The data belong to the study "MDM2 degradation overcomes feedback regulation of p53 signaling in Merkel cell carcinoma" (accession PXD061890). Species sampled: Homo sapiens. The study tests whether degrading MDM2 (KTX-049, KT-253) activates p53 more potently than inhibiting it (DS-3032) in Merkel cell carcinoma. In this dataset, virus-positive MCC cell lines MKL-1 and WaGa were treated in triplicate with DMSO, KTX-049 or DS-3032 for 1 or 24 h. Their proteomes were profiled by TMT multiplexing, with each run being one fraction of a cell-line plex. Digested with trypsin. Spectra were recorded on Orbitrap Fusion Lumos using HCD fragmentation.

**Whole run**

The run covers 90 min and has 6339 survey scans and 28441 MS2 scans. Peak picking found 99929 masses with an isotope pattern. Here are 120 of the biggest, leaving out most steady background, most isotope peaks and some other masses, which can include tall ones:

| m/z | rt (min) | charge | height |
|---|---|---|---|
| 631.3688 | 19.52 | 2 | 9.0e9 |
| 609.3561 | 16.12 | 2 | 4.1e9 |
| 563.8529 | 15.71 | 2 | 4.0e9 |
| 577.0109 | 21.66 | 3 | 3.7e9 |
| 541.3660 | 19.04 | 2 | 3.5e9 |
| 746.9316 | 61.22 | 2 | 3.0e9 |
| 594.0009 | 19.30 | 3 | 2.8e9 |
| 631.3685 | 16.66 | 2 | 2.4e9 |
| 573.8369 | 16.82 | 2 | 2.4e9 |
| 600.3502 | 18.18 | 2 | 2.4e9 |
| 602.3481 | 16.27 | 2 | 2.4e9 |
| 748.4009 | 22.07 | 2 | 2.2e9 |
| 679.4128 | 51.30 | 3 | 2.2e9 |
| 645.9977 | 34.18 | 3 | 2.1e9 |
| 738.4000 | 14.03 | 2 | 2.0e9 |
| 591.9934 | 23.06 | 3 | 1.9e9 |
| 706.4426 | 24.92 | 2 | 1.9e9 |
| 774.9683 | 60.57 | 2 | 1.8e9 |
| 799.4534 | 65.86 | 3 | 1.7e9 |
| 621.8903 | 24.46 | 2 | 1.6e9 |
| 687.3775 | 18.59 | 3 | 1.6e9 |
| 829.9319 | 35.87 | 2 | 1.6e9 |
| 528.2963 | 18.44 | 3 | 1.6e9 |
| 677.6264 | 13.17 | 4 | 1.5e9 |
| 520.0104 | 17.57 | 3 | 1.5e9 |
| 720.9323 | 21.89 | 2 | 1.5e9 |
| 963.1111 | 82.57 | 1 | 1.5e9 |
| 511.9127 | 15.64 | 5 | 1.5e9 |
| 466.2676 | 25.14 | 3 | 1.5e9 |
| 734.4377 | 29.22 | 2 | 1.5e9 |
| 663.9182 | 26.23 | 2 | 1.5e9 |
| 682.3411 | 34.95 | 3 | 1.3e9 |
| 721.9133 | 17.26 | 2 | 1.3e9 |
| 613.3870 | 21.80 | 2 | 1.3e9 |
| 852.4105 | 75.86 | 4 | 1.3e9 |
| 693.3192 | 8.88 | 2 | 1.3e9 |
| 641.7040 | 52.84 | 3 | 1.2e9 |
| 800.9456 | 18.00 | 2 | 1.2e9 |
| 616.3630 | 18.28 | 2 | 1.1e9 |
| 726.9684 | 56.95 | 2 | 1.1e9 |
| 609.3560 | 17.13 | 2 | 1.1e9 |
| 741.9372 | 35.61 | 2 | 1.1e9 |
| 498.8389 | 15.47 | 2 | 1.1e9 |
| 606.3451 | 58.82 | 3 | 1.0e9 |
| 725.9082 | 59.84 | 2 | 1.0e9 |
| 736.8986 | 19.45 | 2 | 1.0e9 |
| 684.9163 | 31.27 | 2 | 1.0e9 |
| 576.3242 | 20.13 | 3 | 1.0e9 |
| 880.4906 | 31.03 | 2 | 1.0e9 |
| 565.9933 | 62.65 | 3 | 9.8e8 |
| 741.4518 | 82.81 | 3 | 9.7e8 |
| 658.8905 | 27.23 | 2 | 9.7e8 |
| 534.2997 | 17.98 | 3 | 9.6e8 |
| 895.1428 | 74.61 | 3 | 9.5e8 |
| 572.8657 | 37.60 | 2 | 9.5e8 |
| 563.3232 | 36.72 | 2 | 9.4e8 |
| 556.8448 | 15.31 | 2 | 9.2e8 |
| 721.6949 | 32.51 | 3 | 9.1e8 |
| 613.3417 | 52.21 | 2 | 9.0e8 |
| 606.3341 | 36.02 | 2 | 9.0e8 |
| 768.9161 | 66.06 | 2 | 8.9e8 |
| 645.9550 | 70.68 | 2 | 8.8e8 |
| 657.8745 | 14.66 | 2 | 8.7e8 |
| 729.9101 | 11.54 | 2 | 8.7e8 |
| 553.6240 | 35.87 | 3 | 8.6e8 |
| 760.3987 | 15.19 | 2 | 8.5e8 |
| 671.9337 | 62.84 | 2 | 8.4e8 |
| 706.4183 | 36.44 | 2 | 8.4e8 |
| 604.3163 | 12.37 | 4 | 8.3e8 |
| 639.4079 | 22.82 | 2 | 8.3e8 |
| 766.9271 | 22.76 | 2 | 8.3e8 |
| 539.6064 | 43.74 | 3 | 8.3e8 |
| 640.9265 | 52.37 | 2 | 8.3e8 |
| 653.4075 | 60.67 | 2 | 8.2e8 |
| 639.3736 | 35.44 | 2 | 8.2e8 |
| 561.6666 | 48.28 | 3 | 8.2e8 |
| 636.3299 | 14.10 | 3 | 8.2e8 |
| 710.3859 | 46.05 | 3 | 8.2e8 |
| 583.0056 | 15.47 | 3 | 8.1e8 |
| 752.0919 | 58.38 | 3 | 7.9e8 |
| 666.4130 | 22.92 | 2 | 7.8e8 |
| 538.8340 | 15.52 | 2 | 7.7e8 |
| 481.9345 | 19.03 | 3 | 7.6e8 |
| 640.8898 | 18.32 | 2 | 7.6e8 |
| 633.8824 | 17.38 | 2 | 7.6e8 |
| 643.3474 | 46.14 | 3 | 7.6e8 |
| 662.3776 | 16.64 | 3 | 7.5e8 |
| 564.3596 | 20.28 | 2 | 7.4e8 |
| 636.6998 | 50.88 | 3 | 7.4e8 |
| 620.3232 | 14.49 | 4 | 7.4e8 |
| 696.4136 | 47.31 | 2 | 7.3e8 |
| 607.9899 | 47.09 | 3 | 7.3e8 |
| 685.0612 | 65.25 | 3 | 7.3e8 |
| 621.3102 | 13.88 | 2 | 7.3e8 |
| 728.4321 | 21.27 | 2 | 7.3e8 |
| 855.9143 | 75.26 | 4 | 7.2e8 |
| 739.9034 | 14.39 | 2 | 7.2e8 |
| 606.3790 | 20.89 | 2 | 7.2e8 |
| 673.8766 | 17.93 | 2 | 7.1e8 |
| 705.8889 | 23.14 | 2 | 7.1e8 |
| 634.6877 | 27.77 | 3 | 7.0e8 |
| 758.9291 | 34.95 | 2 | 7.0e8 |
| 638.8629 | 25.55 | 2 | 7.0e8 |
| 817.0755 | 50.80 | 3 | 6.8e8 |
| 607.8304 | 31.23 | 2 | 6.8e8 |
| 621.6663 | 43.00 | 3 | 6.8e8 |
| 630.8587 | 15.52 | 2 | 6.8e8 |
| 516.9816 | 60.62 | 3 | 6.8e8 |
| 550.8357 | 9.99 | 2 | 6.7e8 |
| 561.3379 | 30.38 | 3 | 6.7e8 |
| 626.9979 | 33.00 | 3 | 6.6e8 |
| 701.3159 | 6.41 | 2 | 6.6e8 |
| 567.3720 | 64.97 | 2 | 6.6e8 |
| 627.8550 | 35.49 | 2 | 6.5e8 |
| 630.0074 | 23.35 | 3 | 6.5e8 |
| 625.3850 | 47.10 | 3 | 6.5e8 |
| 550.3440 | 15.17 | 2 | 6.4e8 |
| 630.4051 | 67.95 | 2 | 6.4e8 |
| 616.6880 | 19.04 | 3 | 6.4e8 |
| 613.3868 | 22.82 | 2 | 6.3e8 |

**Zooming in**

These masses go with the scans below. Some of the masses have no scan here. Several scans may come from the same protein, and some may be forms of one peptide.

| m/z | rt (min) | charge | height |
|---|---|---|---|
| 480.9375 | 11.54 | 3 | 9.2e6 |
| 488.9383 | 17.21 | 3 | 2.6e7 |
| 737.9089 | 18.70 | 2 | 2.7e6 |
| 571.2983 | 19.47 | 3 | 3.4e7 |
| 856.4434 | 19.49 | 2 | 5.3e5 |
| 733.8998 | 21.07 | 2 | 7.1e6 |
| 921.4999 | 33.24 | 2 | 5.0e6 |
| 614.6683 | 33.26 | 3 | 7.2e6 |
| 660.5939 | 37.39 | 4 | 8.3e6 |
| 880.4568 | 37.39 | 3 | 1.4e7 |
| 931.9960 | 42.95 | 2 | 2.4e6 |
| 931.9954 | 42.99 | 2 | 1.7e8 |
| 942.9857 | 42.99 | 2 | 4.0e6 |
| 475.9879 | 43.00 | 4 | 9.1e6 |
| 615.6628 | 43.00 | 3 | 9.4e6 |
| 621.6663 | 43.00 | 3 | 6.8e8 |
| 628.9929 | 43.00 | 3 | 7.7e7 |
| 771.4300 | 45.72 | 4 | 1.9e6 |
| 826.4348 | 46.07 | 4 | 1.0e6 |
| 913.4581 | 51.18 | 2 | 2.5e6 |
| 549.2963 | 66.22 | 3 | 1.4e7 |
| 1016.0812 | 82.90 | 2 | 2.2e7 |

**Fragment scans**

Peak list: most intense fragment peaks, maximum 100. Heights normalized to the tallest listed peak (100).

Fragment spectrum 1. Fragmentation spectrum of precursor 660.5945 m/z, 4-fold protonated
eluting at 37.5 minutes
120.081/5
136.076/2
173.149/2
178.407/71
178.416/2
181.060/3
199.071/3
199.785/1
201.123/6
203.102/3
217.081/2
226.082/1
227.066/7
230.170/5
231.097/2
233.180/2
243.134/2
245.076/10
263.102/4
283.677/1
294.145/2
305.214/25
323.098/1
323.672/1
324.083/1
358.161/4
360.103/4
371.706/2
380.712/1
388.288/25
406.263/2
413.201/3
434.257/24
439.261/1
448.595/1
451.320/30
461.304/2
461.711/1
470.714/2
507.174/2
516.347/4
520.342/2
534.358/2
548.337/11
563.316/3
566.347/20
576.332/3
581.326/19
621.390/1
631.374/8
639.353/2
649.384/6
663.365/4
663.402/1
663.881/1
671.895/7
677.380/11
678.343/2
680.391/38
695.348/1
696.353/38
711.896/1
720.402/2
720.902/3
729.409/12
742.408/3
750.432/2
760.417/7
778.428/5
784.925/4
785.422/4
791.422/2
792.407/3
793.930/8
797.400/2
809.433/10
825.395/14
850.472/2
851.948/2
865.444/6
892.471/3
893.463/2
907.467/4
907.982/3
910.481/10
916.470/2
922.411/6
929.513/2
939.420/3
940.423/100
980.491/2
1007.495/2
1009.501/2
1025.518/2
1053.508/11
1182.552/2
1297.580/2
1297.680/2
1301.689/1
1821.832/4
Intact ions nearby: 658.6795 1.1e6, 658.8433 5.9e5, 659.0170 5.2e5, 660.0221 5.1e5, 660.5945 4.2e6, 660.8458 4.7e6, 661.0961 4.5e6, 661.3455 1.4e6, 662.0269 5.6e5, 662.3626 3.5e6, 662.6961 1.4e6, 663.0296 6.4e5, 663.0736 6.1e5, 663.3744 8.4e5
What each peak is: {"imm F": 120.081, "int. TE-CO": 203.102, "int. DE-CO": 217.081, "int. DE-H2O": 227.066, "int. TE": 231.097, "int. LE": 243.134, "int. DE": 245.076, "int. FD": 263.102, "y2++": 283.677, "cleaved tag": 305.214, "int. EDL": 358.161, "int. DED": 360.103, "a1": 406.263, "b1": 434.257, "y1": 451.320, "int. FDED": 507.174, "int. K[TMTpro]T-H2O": 516.347, "int. K[TMTpro]T": 534.358, "y2-H2O": 548.337, "b2-H2O": 563.316, "y2": 566.347, "b2": 581.326, "int. DK[TMTpro]T-H2O": 631.374, "int. DK[TMTpro]T": 649.384, "y3-NH3": 663.365, "int. K[TMTpro]TE": 663.402, "y6++": 671.895, "int. EDK[TMTpro]": 677.380, "b3-H2O": 678.343, "y3": 680.391, "b3": 696.353, "y7-H2O++": 720.402, "y7-NH3++": 720.902, "y7++": 729.409, "int. EDK[TMTpro]T": 778.428, "y8-H2O++": 784.925, "y8-NH3++": 785.422, "y4-H2O": 791.422, "y4-NH3": 792.407, "y8++": 793.930, "a4": 797.400, "y4": 809.433, "b4": 825.395, "y9++": 850.472, "b9++": 865.444, "y5-H2O": 892.471, "y5-NH3": 893.463, "y10++": 907.982, "y5": 910.481, "b5-H2O": 922.411, "b5": 940.423, "b11++": 980.491, "a6": 1025.518, "b6": 1053.508, "b7": 1182.552, "b8": 1297.580}
Match: [TMTpro]-EFDEDLEDK[TMTpro]TENDK[TMTpro]
Certainty: almost certain, 99%
Source protein: Neuronal-specific septin-3 (SEPTIN3, Q9UH03)

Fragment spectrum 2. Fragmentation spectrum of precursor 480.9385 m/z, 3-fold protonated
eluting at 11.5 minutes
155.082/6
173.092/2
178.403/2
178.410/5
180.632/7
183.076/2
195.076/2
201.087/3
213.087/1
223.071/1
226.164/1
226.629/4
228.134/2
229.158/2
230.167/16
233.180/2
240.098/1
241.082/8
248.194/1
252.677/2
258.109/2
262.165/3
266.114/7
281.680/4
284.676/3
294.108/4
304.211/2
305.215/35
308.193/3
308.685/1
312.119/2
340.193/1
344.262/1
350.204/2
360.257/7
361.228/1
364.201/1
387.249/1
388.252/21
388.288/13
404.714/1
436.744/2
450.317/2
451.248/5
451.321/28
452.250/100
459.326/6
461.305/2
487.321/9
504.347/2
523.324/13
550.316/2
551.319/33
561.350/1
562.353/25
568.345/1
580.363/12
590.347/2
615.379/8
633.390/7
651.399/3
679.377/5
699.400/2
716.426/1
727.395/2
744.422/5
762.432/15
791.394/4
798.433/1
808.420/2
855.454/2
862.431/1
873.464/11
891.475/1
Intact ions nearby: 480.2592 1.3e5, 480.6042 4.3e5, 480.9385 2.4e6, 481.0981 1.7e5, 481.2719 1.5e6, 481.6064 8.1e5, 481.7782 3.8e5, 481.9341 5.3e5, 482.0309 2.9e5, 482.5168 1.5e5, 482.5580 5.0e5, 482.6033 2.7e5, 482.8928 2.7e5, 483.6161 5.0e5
What each peak is: {"int. AE[Dehydrated]-CO": 155.082, "int. EA-CO": 173.092, "int. AE[Dehydrated]": 183.076, "int. EA": 201.087, "y1++": 226.164, "int. VQ": 228.134, "int. QE-H2O": 240.098, "int. QE": 258.109, "y2++": 281.680, "int. EAE[Dehydrated]-H2O": 294.108, "cleaved tag": 305.215, "y3-H2O++": 308.193, "y3-NH3++": 308.685, "int. EAE[Dehydrated]": 312.119, "y5-H2O++": 436.744, "y1": 451.321, "b1": 452.250, "b2-CH4SO": 487.321, "a2": 523.324, "b2": 551.319, "y2": 562.353, "y3-H2O": 615.379, "y3": 633.390, "b3": 679.377, "y4-H2O": 744.422, "y4": 762.432, "b4-NH3": 791.394, "b4": 808.420, "b5-NH3": 862.431, "y5-NH3": 873.464}
Match: [TMTpro]-M[Oxidation]VQEAE[Dehydrated]K[TMTpro]
Certainty: highly likely, 85%
Lower-ranked matches: something unlisted - less likely, 15%
Source protein: Heat shock cognate 71 kDa protein (HSPA8, P11142) (or a close relative)

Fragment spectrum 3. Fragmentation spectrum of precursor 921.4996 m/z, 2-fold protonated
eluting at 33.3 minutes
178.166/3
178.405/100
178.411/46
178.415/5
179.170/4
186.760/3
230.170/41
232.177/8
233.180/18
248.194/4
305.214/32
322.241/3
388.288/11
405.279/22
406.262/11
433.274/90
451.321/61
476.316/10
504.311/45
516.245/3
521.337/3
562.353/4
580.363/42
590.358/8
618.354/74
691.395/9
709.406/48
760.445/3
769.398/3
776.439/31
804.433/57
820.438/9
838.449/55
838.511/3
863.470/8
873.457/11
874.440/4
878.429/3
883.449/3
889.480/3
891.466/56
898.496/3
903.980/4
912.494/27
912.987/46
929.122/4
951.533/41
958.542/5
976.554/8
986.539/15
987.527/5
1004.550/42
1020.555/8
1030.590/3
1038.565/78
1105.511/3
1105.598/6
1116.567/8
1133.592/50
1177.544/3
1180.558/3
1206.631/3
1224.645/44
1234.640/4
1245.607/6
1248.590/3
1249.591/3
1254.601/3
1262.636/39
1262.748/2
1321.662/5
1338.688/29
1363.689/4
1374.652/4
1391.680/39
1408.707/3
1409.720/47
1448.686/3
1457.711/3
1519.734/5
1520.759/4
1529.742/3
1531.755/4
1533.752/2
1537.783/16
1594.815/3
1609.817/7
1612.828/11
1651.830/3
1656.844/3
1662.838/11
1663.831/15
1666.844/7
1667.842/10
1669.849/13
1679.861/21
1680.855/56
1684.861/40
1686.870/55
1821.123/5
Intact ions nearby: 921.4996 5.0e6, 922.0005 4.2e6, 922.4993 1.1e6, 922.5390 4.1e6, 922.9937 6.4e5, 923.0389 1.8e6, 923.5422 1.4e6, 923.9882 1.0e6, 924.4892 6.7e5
What each peak is: {"cleaved tag": 305.214, "a1": 405.279, "b1": 433.274, "y1": 451.321, "a2": 476.316, "b2": 504.311, "int. WSLE": 516.245, "y2-H2O": 562.353, "y2": 580.363, "a3": 590.358, "b3": 618.354, "y3-H2O": 691.395, "y3": 709.406, "a4": 776.439, "b4": 804.433, "y4-H2O": 820.438, "y4": 838.449, "a5": 863.470, "b5-H2O": 873.457, "b5-NH3": 874.440, "b5": 891.466, "prec-H2O++": 912.494, "prec-NH3++": 912.987, "y5": 951.533, "a6": 976.554, "b6-H2O": 986.539, "b6-NH3": 987.527, "b6": 1004.550, "y6-H2O": 1020.555, "y6": 1038.565, "a7": 1105.598, "b7-NH3": 1116.567, "b7": 1133.592, "y7-H2O": 1206.631, "y7": 1224.645, "a8": 1234.640, "b8-NH3": 1245.607, "b8": 1262.636, "y8-NH3": 1321.662, "y8": 1338.688, "a9": 1363.689, "b9-NH3": 1374.652, "b9": 1391.680, "y9": 1409.720}
Match: [TMTpro]-QANWSLEEEK[TMTpro]
Certainty: almost certain, 99%
Source protein: Abscission/NoCut checkpoint regulator (ZFYVE19, Q96K21)

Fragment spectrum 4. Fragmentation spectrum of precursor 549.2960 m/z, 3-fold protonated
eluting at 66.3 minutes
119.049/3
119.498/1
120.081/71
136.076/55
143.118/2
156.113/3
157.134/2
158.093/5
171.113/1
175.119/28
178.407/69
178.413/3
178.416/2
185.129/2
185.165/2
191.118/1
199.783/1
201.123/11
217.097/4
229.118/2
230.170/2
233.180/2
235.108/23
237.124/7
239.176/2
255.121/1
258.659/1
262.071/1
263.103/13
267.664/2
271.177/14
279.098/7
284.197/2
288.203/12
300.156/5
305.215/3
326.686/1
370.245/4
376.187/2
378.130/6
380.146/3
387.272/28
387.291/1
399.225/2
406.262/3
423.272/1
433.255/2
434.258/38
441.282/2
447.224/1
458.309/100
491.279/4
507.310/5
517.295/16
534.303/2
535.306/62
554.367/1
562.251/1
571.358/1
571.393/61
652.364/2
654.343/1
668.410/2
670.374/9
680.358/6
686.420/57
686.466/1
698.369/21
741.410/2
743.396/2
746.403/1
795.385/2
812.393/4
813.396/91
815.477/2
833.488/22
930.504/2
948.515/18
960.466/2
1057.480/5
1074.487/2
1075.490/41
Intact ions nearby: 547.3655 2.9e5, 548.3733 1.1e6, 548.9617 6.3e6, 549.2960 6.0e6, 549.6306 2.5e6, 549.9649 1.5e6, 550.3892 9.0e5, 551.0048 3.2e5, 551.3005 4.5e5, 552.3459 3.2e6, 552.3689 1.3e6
What each peak is: {"imm F": 120.081, "imm Y": 136.076, "int. AV-CO": 143.118, "int. IA-CO": 157.134, "y1-NH3": 158.093, "int. AV": 171.113, "y1": 175.119, "int. IA": 185.129, "int. DI-CO": 201.123, "int. DI": 229.118, "int. DF-CO": 235.108, "int. DF": 263.103, "y2-NH3": 271.177, "int. YD": 279.098, "int. IAV": 284.197, "y2": 288.203, "int. DIA": 300.156, "cleaved tag": 305.215, "y3-NH3": 370.245, "int. FDI": 376.187, "int. DFD": 378.130, "int. TYD": 380.146, "y3": 387.272, "int. DIAV": 399.225, "a1": 406.262, "b1": 434.258, "y4-NH3": 441.282, "int. FDIA": 447.224, "y4": 458.309, "a2": 507.310, "b2-H2O": 517.295, "b2": 535.306, "y5-NH3": 554.367, "y5": 571.393, "y6-H2O": 668.410, "a3": 670.374, "b3-H2O": 680.358, "y6": 686.420, "b3": 698.369, "b4-H2O": 795.385, "b4": 813.396, "y7-H2O": 815.477, "y7": 833.488, "y8-H2O": 930.504, "y8": 948.515, "b5": 960.466, "b6-H2O": 1057.480, "b6": 1075.490}
Match: [TMTpro]-ETYDFDIAVLR
Certainty: almost certain, 99%
Source protein: Coagulation factor X (F10, P00742)

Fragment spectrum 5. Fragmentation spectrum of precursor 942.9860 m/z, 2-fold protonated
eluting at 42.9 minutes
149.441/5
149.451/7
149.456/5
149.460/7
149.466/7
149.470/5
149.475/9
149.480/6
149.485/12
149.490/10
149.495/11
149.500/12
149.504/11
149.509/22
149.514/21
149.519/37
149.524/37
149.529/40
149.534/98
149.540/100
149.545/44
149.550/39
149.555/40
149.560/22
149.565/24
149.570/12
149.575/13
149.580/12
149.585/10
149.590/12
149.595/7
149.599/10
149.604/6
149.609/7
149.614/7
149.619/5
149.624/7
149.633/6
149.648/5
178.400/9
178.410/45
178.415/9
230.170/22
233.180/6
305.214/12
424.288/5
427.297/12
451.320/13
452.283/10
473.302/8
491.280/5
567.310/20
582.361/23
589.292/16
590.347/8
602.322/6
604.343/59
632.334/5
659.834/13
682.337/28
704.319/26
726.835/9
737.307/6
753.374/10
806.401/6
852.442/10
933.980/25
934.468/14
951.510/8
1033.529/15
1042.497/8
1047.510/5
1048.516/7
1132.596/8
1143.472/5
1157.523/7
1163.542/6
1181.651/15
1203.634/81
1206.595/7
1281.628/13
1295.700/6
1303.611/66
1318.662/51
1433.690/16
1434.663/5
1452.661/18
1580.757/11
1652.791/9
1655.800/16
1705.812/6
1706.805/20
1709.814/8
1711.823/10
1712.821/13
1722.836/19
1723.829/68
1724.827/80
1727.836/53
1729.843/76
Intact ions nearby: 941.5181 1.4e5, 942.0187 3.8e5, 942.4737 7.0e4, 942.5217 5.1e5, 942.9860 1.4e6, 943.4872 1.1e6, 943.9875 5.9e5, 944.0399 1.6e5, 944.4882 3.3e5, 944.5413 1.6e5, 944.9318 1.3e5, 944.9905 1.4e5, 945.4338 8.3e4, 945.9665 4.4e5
What each peak is: {"cleaved tag": 305.214, "a1": 424.288, "y1": 451.320, "b1": 452.283, "b2": 567.310, "y2": 582.361, "y8++": 602.322, "y9++": 659.834, "b3": 682.337, "b4": 753.374, "y4": 806.401, "b5": 852.442, "prec-H2O++": 933.980, "y5": 934.468, "b6": 951.510, "y6": 1033.529, "y7": 1132.596, "y8": 1203.634, "b9": 1303.611, "y9": 1318.662, "y10": 1433.690, "b10": 1434.663}
Match: [TMTpro]-FDDAVVQSDMK[TMTpro] with a sodium ion in place of a proton (+21.982 Da) (unlocalised)
Certainty: highly likely, 90%
Source protein: Heat shock cognate 71 kDa protein (HSPA8, P11142)

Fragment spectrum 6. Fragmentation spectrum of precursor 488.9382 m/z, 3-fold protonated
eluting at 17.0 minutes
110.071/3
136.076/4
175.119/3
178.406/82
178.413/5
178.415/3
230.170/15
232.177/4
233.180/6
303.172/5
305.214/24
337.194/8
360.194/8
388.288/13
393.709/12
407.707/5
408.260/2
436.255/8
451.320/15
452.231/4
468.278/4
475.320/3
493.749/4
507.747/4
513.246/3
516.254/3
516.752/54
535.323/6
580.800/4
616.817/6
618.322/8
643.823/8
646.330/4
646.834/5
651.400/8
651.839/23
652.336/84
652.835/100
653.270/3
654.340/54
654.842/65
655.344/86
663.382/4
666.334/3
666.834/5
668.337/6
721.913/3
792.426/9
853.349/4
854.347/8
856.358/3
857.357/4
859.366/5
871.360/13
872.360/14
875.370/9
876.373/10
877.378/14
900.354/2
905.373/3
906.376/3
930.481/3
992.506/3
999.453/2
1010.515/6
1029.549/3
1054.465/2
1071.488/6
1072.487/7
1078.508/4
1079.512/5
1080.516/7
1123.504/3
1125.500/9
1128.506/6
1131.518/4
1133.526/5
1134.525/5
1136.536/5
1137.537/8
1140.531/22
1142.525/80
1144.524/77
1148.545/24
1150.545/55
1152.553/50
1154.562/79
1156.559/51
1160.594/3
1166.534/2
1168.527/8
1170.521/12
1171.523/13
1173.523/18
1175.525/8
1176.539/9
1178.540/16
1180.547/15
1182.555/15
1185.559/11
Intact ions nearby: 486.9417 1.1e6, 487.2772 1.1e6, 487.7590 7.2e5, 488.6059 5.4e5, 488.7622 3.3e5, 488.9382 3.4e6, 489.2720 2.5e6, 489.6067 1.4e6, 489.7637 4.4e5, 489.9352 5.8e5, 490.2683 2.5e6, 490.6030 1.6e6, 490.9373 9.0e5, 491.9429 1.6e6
What each peak is: {"cleaved tag": 305.214, "a1": 408.260, "b1": 436.255, "y1": 451.320, "b2": 535.323, "y3": 651.400, "b3": 663.382, "y5": 930.481, "y6": 1029.549}
Match: [TMTpro]-MVQEAEK[TMTpro] plus a sodium ion in place of a proton (+21.982 Da), site not determined
Certainty: about even, 40%
Lower-ranked matches: something unlisted - about even, 60%
Source protein: Heat shock cognate 71 kDa protein (HSPA8, P11142) (or a close relative), if the peptide is right

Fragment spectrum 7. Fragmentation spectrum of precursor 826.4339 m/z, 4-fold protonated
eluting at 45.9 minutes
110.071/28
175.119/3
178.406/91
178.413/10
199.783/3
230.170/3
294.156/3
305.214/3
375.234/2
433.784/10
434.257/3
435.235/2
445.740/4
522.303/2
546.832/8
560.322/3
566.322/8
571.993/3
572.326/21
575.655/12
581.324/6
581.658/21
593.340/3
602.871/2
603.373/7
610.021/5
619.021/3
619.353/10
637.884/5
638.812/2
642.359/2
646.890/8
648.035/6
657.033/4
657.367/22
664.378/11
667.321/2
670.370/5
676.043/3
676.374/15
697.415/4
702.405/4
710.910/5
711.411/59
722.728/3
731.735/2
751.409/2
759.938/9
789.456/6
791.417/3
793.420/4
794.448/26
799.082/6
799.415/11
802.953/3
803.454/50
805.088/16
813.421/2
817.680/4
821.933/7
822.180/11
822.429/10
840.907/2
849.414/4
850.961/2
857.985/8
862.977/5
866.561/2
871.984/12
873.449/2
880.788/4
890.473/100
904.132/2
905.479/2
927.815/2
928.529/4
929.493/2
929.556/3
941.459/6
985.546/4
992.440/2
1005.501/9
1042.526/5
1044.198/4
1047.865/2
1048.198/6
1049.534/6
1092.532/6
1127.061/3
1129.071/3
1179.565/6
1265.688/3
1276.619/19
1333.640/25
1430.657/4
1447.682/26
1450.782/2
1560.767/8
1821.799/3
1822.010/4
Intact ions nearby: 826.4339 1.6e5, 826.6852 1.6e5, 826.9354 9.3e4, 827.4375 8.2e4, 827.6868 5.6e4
What each peak is: {"imm H": 110.071, "y1": 175.119, "cleaved tag": 305.214, "y3": 375.234, "b2++": 433.784, "b1": 434.257, "int. PSHL": 435.235, "y8++": 445.740, "y4": 522.303, "b4++": 546.832, "b10+++": 581.658, "y5": 593.340, "b5++": 603.373, "b11+++": 619.353, "b6-H2O++": 637.884, "y12++": 638.812, "b6++": 646.890, "b12+++": 657.367, "y6": 664.378, "y13++": 667.321, "b13+++": 676.374, "b7-H2O++": 702.405, "b7++": 711.411, "b8++": 759.938, "y7": 793.420, "b9-H2O++": 794.448, "b9++": 803.454, "b17+++": 805.088, "prec-H2O++++": 821.933, "prec-NH3++++": 822.180, "prec-NH3++++ 13C": 822.429, "y16-NH3++": 840.907, "y16++": 849.414, "b10-H2O++": 862.977, "b2": 866.561, "b10++": 871.984, "y8-NH3": 873.449, "y8": 890.473, "b20+++": 904.132, "b21+++": 927.815, "b11++": 928.529, "y18++": 941.459, "b12++": 985.546, "y9": 1005.501, "y10": 1092.532, "y11": 1179.565, "y12": 1276.619, "y13": 1333.640, "y14-NH3": 1430.657, "y14": 1447.682, "y15": 1560.767}
Match: [TMTpro]-EK[TMTpro]PELSEPSHLNGPSSDPEAAFLSR
Certainty: almost certain, 99%
Source protein: Serine/threonine-protein kinase WNK1 (WNK1, Q9H4A3)

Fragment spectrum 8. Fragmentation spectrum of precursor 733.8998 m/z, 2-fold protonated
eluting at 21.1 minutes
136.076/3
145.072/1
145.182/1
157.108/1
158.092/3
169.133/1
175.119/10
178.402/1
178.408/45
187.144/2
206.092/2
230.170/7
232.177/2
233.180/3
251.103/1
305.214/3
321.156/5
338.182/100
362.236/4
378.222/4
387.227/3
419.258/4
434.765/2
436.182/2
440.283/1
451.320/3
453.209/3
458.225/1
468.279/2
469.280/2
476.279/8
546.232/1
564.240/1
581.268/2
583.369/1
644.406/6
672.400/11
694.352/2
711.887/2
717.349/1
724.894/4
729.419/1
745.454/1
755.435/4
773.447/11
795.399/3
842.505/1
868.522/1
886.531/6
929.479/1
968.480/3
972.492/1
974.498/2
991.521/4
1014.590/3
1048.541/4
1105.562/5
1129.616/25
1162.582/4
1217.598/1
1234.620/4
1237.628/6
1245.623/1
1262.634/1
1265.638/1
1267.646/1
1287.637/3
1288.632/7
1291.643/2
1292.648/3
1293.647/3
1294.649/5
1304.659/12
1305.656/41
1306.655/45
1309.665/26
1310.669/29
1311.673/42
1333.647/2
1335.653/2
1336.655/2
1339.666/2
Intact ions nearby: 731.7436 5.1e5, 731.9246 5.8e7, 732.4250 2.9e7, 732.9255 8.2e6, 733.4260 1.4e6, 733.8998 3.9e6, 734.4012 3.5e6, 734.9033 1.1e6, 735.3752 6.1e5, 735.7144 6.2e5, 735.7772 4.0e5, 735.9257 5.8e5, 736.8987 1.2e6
What each peak is: {"imm Y": 136.076, "y1-H2O": 157.108, "y1-NH3": 158.092, "y1": 175.119, "cleaved tag": 305.214, "y2-NH3": 321.156, "y2": 338.182, "b1": 362.236, "b2": 419.258, "y3-NH3": 436.182, "y3": 453.209, "int. TLQD": 458.225, "b3": 476.279, "y4-NH3": 564.240, "y4": 581.268, "a5": 644.406, "b5": 672.400, "y5": 694.352, "prec-H2O++": 724.894, "a6": 745.454, "b6-H2O": 755.435, "b6": 773.447, "y6": 795.399, "b7-H2O": 868.522, "b7": 886.531, "y8-NH3": 974.498, "y8": 991.521, "b8": 1014.590, "y9": 1048.541, "y10": 1105.562, "b9": 1129.616}
Match: [TMTpro]-GGGPVTLQDYR
Certainty: almost certain, 99%
Source protein: a variant or close relative of Abscission/NoCut checkpoint regulator (ZFYVE19, Q96K21)

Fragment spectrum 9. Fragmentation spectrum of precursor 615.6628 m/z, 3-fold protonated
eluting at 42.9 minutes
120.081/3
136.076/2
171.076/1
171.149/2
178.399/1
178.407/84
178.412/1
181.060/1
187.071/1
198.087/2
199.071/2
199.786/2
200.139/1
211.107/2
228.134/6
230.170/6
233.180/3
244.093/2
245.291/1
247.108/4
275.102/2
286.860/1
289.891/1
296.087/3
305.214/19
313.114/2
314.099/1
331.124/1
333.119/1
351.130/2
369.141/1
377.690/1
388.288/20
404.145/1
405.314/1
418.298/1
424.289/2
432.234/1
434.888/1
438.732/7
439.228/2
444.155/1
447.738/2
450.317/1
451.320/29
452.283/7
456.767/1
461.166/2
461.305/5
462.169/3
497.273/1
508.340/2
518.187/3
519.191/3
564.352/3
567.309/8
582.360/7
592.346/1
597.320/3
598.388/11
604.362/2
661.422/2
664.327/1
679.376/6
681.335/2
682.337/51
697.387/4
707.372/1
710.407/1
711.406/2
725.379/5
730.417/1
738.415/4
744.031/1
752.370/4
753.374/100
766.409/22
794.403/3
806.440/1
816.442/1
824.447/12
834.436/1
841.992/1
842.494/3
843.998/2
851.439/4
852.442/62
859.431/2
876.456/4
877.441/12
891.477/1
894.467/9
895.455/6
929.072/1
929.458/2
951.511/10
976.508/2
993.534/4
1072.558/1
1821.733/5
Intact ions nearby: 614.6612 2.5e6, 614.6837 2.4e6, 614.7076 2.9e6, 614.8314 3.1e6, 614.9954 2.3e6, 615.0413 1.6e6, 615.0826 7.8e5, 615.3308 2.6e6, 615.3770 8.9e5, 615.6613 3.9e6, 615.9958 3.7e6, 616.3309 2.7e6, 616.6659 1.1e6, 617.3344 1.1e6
Relative to scan 5, this peptide measures about 39.99 Da lighter. Recurring here: scan 5's b1, b2, b3, b4, b5, b6, y1 and y2. Shifted by that mass: that scan's y4 to 766.409, y5 to 894.467, y6 to 993.534.
What each peak is: {"imm F": 120.081, "int. DA": 187.071, "int. QS[Dehydrated]": 198.087, "int. VQ-CO": 200.139, "int. VQ": 228.134, "cleaved tag": 305.214, "int. QS[Dehydrated]D": 313.114, "a1": 424.289, "y5-H2O++": 438.732, "y5-NH3++": 439.228, "int. QS[Dehydrated]DM": 444.155, "y5++": 447.738, "y1": 451.320, "b1": 452.283, "y6++": 497.273, "y2-H2O": 564.352, "b2": 567.309, "y2": 582.360, "b3-H2O": 664.327, "y3-H2O": 679.376, "b3": 682.337, "y3": 697.387, "a4": 725.379, "b4": 753.374, "y4": 766.409, "a5": 824.447, "b5-H2O": 834.436, "b5": 852.442, "y5-H2O": 876.456, "y5-NH3": 877.441, "y5": 894.467, "b6": 951.511, "y6-NH3": 976.508, "y6": 993.534}
Match: [TMTpro]-FDDAVVQS[Dehydrated]DMK[TMTpro]
Certainty: more likely than not, 80%
Lower-ranked matches: [TMTpro]-FDDAVVQSD[Dehydrated]MK[TMTpro] - less likely, 10%
Source protein: Heat shock cognate 71 kDa protein (HSPA8, P11142)

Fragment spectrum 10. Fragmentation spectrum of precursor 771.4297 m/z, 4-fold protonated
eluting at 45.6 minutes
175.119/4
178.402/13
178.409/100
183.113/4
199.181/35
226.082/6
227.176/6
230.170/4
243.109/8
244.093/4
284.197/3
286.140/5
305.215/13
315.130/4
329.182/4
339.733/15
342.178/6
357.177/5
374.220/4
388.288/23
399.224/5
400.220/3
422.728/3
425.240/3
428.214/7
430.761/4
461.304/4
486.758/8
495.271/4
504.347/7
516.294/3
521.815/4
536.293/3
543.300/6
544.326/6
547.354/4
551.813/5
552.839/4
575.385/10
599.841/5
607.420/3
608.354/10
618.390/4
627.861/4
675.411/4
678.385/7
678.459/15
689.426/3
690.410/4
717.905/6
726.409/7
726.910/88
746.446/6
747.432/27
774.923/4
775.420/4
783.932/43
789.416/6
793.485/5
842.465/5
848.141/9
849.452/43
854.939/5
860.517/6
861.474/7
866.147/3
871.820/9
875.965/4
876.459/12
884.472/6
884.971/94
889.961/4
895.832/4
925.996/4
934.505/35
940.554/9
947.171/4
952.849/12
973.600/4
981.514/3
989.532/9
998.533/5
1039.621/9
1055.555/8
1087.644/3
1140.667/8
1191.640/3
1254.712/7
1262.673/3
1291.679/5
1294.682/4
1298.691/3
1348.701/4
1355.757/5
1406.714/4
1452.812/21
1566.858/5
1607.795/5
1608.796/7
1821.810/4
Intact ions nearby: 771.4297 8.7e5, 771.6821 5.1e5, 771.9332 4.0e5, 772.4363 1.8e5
What each peak is: {"y1": 175.119, "a2": 199.181, "b2": 227.176, "int. NQ": 243.109, "int. GDA": 244.093, "b3": 284.197, "int. IGD": 286.140, "cleaved tag": 305.215, "int. GDAA": 315.130, "y3++": 339.733, "int. NQV": 342.178, "int. IGDA": 357.177, "b4": 399.224, "int. AK[TMTpro]": 504.347, "b8++": 544.326, "int. K[TMTpro]N": 547.354, "int. AAK[TMTpro]": 575.385, "b9-NH3++": 599.841, "y2": 607.420, "b9++": 608.354, "int. AK[TMTpro]N": 618.390, "y8++": 627.861, "int. K[TMTpro]NQ": 675.411, "y9++": 678.385, "y3": 678.459, "int. AAK[TMTpro]N": 689.426, "int. DAAK[TMTpro]": 690.410, "y10-H2O++": 717.905, "y10++": 726.910, "int. AK[TMTpro]NQ": 746.446, "y11-H2O++": 774.923, "y11-NH3++": 775.420, "y11++": 783.932, "y4": 793.485, "y17+++": 848.141, "y12++": 849.452, "y18+++": 871.820, "y13-H2O++": 875.965, "y13-NH3++": 876.459, "y13++": 884.971, "y14-NH3++": 925.996, "y14++": 934.505, "y5": 940.554, "y21+++": 952.849, "b7": 973.600, "y15-H2O++": 989.532, "y15++": 998.533, "y6": 1039.621, "y16++": 1055.555, "b8": 1087.644, "y7": 1140.667, "y8": 1254.712, "y9": 1355.757, "y10": 1452.812, "y11": 1566.858}
Match: LIGDAAK[TMTpro]NQVAMNPTNTVFDAK[TMTpro]R
Certainty: almost certain, 99%
Source protein: Heat shock cognate 71 kDa protein (HSPA8, P11142)

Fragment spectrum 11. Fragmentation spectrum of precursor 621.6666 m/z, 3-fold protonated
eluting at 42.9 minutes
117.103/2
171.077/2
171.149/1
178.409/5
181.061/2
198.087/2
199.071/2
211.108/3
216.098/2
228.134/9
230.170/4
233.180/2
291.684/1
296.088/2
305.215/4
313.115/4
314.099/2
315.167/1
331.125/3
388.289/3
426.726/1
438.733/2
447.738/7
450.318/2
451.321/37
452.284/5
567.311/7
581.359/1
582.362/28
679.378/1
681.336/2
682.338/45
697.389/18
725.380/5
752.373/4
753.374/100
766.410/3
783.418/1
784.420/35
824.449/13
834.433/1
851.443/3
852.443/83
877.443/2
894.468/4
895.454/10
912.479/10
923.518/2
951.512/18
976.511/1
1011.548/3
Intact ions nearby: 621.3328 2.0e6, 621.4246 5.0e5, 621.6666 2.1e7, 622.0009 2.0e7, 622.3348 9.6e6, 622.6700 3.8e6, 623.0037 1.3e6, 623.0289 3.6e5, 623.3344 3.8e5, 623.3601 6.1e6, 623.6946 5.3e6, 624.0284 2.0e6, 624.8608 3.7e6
Relative to scan 5, this peptide measures about 21.98 Da lighter. The peaks in common include scan 5's b1, b2, b3, b4, b5, b6, y1 and y2. Shifted by that mass: scan 5's y4 to 784.420, y5 to 912.479, y6 to 1011.548.
What each peak is: {"int. QS-H2O": 198.087, "int. QS": 216.098, "int. VQ": 228.134, "y2++": 291.684, "cleaved tag": 305.215, "int. QSD-H2O": 313.115, "int. VQS": 315.167, "int. QSD": 331.125, "y5-H2O++": 447.738, "y1": 451.321, "b1": 452.284, "b2": 567.311, "y2": 582.362, "y3-H2O": 679.378, "b3": 682.338, "y3": 697.389, "a4": 725.380, "b4": 753.374, "y4-H2O": 766.410, "y4": 784.420, "a5": 824.449, "b5-H2O": 834.433, "b5": 852.443, "y5-H2O": 894.468, "y5-NH3": 895.454, "y5": 912.479, "a6": 923.518, "b6": 951.512, "y6": 1011.548}
Match: [TMTpro]-FDDAVVQSDMK[TMTpro]
Certainty: almost certain, 99%
Source protein: Heat shock cognate 71 kDa protein (HSPA8, P11142)

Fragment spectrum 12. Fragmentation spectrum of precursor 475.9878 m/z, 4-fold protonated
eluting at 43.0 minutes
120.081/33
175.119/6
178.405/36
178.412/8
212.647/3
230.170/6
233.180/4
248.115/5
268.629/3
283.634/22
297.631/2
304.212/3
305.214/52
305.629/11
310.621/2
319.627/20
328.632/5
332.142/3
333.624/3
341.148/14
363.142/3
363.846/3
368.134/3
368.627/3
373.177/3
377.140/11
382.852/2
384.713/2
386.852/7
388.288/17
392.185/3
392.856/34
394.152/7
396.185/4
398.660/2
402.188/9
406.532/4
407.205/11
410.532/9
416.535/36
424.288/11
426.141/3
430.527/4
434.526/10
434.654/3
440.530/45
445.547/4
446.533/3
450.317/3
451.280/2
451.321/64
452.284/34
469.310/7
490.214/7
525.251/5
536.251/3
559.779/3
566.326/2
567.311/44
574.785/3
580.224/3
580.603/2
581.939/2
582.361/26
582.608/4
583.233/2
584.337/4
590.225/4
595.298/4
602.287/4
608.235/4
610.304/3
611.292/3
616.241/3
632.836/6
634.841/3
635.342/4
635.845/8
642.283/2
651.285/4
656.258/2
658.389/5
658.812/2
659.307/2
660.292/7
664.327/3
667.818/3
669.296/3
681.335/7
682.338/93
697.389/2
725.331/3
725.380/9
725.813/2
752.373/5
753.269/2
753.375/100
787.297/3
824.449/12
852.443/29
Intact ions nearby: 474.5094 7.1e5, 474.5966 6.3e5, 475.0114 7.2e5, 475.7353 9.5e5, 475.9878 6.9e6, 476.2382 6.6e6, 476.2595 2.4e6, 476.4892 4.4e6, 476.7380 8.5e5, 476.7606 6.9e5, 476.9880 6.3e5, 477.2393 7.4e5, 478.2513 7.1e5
Compared with scan 11, this peptide measures about 37.94 Da heavier. The peaks in common include that scan's b1, b2, b3, b4, b5, y1 and y2.
What each peak is: {"imm F": 120.081, "cleaved tag": 305.214, "a1": 424.288, "y1": 451.321, "b1": 452.284, "y6++": 525.251, "b2": 567.311, "y7++": 574.785, "y2": 582.361, "y8++": 610.304, "y9-H2O++": 658.812, "y9-NH3++": 659.307, "b3-H2O": 664.327, "y9++": 667.818, "b3": 682.338, "y10++": 725.331, "a4": 725.380, "b4": 753.375, "a5": 824.449, "b5": 852.443}
Match: [TMTpro]-FDDAVVQSDMK[TMTpro], carrying a calcium ion in place of two protons (+37.947 Da) at an undetermined site
Certainty: highly likely, 90%
Source protein: Heat shock cognate 71 kDa protein (HSPA8, P11142)

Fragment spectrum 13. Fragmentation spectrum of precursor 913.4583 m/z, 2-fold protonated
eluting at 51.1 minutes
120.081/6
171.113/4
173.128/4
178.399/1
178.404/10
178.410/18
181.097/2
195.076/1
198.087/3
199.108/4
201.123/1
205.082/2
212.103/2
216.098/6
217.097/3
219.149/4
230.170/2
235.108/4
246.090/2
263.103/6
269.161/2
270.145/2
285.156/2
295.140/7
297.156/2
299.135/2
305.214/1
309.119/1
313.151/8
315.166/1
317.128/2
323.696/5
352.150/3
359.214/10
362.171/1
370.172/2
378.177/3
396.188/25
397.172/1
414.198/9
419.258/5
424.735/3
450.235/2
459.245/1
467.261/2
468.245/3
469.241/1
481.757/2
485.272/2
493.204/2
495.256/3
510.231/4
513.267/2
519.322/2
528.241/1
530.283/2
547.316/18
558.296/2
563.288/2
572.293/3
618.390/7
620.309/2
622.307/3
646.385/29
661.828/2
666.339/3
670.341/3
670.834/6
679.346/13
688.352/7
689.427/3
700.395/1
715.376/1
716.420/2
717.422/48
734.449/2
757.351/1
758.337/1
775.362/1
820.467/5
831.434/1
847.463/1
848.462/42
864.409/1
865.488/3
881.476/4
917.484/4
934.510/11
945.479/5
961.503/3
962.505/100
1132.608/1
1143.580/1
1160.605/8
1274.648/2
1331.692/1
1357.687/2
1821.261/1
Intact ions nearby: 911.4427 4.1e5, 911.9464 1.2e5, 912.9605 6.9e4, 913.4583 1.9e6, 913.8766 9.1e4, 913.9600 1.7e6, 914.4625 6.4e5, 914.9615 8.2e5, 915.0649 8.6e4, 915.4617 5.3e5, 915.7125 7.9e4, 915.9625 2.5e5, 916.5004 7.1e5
What each peak is: {"imm F": 120.081, "int. VA": 171.113, "int. TV-CO": 173.128, "int. PT-H2O": 181.097, "int. TN-H2O": 198.087, "int. PT": 199.108, "int. TV": 201.123, "y2": 205.082, "int. NP": 212.103, "int. TN": 216.098, "int. FD-CO": 235.108, "int. MN": 246.090, "int. FD": 263.103, "int. NPT-H2O": 295.140, "int. NTV-H2O": 297.156, "cleaved tag": 305.214, "int. NPT": 313.151, "int. NTV": 315.166, "int. AMN": 317.128, "y3": 352.150, "int. VFD": 362.171, "int. PTNT": 414.198, "b1": 419.258, "int. PTNTV": 513.267, "a2": 519.322, "b2": 547.316, "a3": 618.390, "b3": 646.385, "a4": 689.427, "b4-NH3": 700.395, "b4": 717.422, "a5": 820.467, "b5-NH3": 831.434, "b5": 848.462, "y8": 864.409, "a6": 934.510, "b6-NH3": 945.479, "b6": 962.505, "a8": 1132.608, "b8-NH3": 1143.580, "b8": 1160.605, "b9": 1274.648, "b10-H2O": 1357.687}
Match: [TMTpro]-NQVAMNPTNTVFDA
Certainty: almost certain, 99%
Source protein: Heat shock cognate 71 kDa protein (HSPA8, P11142)

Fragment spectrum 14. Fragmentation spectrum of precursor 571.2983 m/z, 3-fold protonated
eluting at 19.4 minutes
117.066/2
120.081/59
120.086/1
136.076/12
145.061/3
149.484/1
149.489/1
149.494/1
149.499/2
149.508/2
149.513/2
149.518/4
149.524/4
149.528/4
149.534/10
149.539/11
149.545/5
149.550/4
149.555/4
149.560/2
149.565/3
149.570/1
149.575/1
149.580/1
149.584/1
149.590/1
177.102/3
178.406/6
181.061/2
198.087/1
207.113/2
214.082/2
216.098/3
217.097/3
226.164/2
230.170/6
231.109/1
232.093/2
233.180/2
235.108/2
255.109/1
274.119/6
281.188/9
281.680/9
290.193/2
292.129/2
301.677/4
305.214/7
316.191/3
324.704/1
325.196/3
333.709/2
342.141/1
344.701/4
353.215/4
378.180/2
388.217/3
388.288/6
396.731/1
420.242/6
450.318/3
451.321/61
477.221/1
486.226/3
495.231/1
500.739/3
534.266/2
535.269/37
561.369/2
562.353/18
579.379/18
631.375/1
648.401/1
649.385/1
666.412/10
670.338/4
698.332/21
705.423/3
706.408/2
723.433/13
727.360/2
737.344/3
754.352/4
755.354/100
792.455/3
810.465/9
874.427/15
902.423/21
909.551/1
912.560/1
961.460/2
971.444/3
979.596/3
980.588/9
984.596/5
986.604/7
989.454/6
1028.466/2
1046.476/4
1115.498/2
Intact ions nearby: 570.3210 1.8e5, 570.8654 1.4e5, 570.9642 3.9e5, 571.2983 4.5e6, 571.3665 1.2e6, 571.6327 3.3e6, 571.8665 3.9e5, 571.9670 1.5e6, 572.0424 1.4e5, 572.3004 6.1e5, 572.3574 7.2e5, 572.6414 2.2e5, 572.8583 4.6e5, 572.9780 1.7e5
What each peak is: {"int. SG-CO": 117.066, "imm F": 120.081, "imm Y": 136.076, "int. SG": 145.061, "int. SQ-H2O": 198.087, "int. FS-CO": 207.113, "int. SGS-H2O": 214.082, "int. SQ": 216.098, "int. FS-H2O": 217.097, "y1++": 226.164, "int. SGS": 232.093, "int. FS": 235.108, "int. GFS-H2O": 274.119, "y2-NH3++": 281.680, "y2++": 290.193, "int. GFS": 292.129, "cleaved tag": 305.214, "y3-H2O++": 324.704, "y3-NH3++": 325.196, "y3++": 333.709, "y4-H2O++": 353.215, "y5-H2O++": 396.731, "b1": 420.242, "y1": 451.321, "b2": 535.269, "y2-H2O": 561.369, "y2-NH3": 562.353, "y2": 579.379, "y3-H2O": 648.401, "y3-NH3": 649.385, "y3": 666.412, "a3": 670.338, "b3": 698.332, "y4-H2O": 705.423, "y4-NH3": 706.408, "y4": 723.433, "a4": 727.360, "b4-H2O": 737.344, "b4": 755.354, "y5-H2O": 792.455, "y5": 810.465, "a5": 874.427, "b5": 902.423, "a6": 961.460, "b6-H2O": 971.444, "b6": 989.454, "b7-H2O": 1028.466, "b7": 1046.476, "b8-H2O": 1115.498}
Match: [TMTpro]-DDYGFSGSQK[TMTpro]
Certainty: almost certain, 99%
Source protein: Serine/threonine-protein kinase WNK1 (WNK1, Q9H4A3)

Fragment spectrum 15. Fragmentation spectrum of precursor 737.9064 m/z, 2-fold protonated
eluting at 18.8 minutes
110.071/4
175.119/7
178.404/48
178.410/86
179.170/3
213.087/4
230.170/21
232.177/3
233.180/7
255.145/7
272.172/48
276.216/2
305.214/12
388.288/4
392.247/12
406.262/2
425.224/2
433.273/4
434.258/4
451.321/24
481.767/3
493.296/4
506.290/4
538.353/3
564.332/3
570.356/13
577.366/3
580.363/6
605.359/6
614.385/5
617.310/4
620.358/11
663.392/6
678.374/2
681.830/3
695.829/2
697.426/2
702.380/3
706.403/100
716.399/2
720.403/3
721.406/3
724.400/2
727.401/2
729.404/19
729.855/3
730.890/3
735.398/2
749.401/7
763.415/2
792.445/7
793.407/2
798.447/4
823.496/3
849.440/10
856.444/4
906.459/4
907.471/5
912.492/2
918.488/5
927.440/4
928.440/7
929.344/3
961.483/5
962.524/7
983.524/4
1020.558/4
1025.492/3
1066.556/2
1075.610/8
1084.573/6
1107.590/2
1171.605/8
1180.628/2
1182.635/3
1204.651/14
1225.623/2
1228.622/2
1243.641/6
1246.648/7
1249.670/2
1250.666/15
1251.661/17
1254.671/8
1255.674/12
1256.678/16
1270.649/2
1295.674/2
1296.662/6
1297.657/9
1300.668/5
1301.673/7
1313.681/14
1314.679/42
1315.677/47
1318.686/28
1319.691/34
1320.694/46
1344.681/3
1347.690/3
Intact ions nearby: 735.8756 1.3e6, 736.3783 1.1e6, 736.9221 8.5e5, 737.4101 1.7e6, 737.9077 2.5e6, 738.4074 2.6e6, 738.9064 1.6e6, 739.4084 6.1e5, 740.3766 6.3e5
What each peak is: no ion series assigned
Match: unidentified

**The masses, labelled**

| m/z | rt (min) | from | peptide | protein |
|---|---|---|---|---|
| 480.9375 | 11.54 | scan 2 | [TMTpro]-M[Oxidation]VQEAE[Dehydrated]K[TMTpro] | HSPA8 (or a close relative) |
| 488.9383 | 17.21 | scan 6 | [TMTpro]-MVQEAEK[TMTpro] + a sodium ion in place of a proton (+21.982 Da) (site open) (only a guess) | HSPA8 (or a close relative), if the peptide is right |
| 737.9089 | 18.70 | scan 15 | unknown | - |
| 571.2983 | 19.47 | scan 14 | [TMTpro]-DDYGFSGSQK[TMTpro] | WNK1 |
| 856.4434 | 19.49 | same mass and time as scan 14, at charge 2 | [TMTpro]-DDYGFSGSQK[TMTpro] | WNK1 |
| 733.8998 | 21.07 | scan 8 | [TMTpro]-GGGPVTLQDYR | a variant or close relative of ZFYVE19 |
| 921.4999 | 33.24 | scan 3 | [TMTpro]-QANWSLEEEK[TMTpro] | ZFYVE19 |
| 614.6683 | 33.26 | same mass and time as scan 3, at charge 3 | [TMTpro]-QANWSLEEEK[TMTpro] | ZFYVE19 |
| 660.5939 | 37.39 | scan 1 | [TMTpro]-EFDEDLEDK[TMTpro]TENDK[TMTpro] | SEPTIN3 |
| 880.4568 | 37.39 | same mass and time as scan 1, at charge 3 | [TMTpro]-EFDEDLEDK[TMTpro]TENDK[TMTpro] | SEPTIN3 |
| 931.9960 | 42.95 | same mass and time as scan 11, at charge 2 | [TMTpro]-FDDAVVQSDMK[TMTpro] | HSPA8 |
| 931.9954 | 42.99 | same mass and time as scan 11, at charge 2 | [TMTpro]-FDDAVVQSDMK[TMTpro] | HSPA8 |
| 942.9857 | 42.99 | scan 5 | [TMTpro]-FDDAVVQSDMK[TMTpro] + a sodium ion in place of a proton (+21.982 Da) (site open) | HSPA8 |
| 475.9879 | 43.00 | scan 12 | [TMTpro]-FDDAVVQSDMK[TMTpro] plus a calcium ion in place of two protons (+37.947 Da), site not determined | HSPA8 |
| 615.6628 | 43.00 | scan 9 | [TMTpro]-FDDAVVQS[Dehydrated]DMK[TMTpro] (site uncertain) | HSPA8 |
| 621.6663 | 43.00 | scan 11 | [TMTpro]-FDDAVVQSDMK[TMTpro] | HSPA8 |
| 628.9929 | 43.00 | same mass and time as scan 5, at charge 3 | [TMTpro]-FDDAVVQSDMK[TMTpro] + a sodium ion in place of a proton (+21.982 Da) (site open) | HSPA8 |
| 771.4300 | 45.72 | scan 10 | LIGDAAK[TMTpro]NQVAMNPTNTVFDAK[TMTpro]R | HSPA8 |
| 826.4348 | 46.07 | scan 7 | [TMTpro]-EK[TMTpro]PELSEPSHLNGPSSDPEAAFLSR | WNK1 |
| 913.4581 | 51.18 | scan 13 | [TMTpro]-NQVAMNPTNTVFDA | HSPA8 |
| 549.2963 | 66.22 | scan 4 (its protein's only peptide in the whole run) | [TMTpro]-ETYDFDIAVLR | F10 (rests on one peptide) |
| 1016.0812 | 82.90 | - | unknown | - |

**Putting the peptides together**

- Scans 2, 5, 9, 10, 11, 12 and 13: 4 peptides of Heat shock cognate 71 kDa protein (HSPA8, P11142). These scans cover residues 50-72, 78-88 and 518-524 of its 646 residues. 1 of the peptides could also come from a close relative. Scan 6 may belong here too.
- Scans 3 and 8: 2 peptides of Abscission/NoCut checkpoint regulator (ZFYVE19, Q96K21) or of its close relatives.
- Scans 7 and 14: 2 peptides of Serine/threonine-protein kinase WNK1 (WNK1, Q9H4A3). These scans cover residues 1213-1222 and 1997-2021 of its 2382 residues.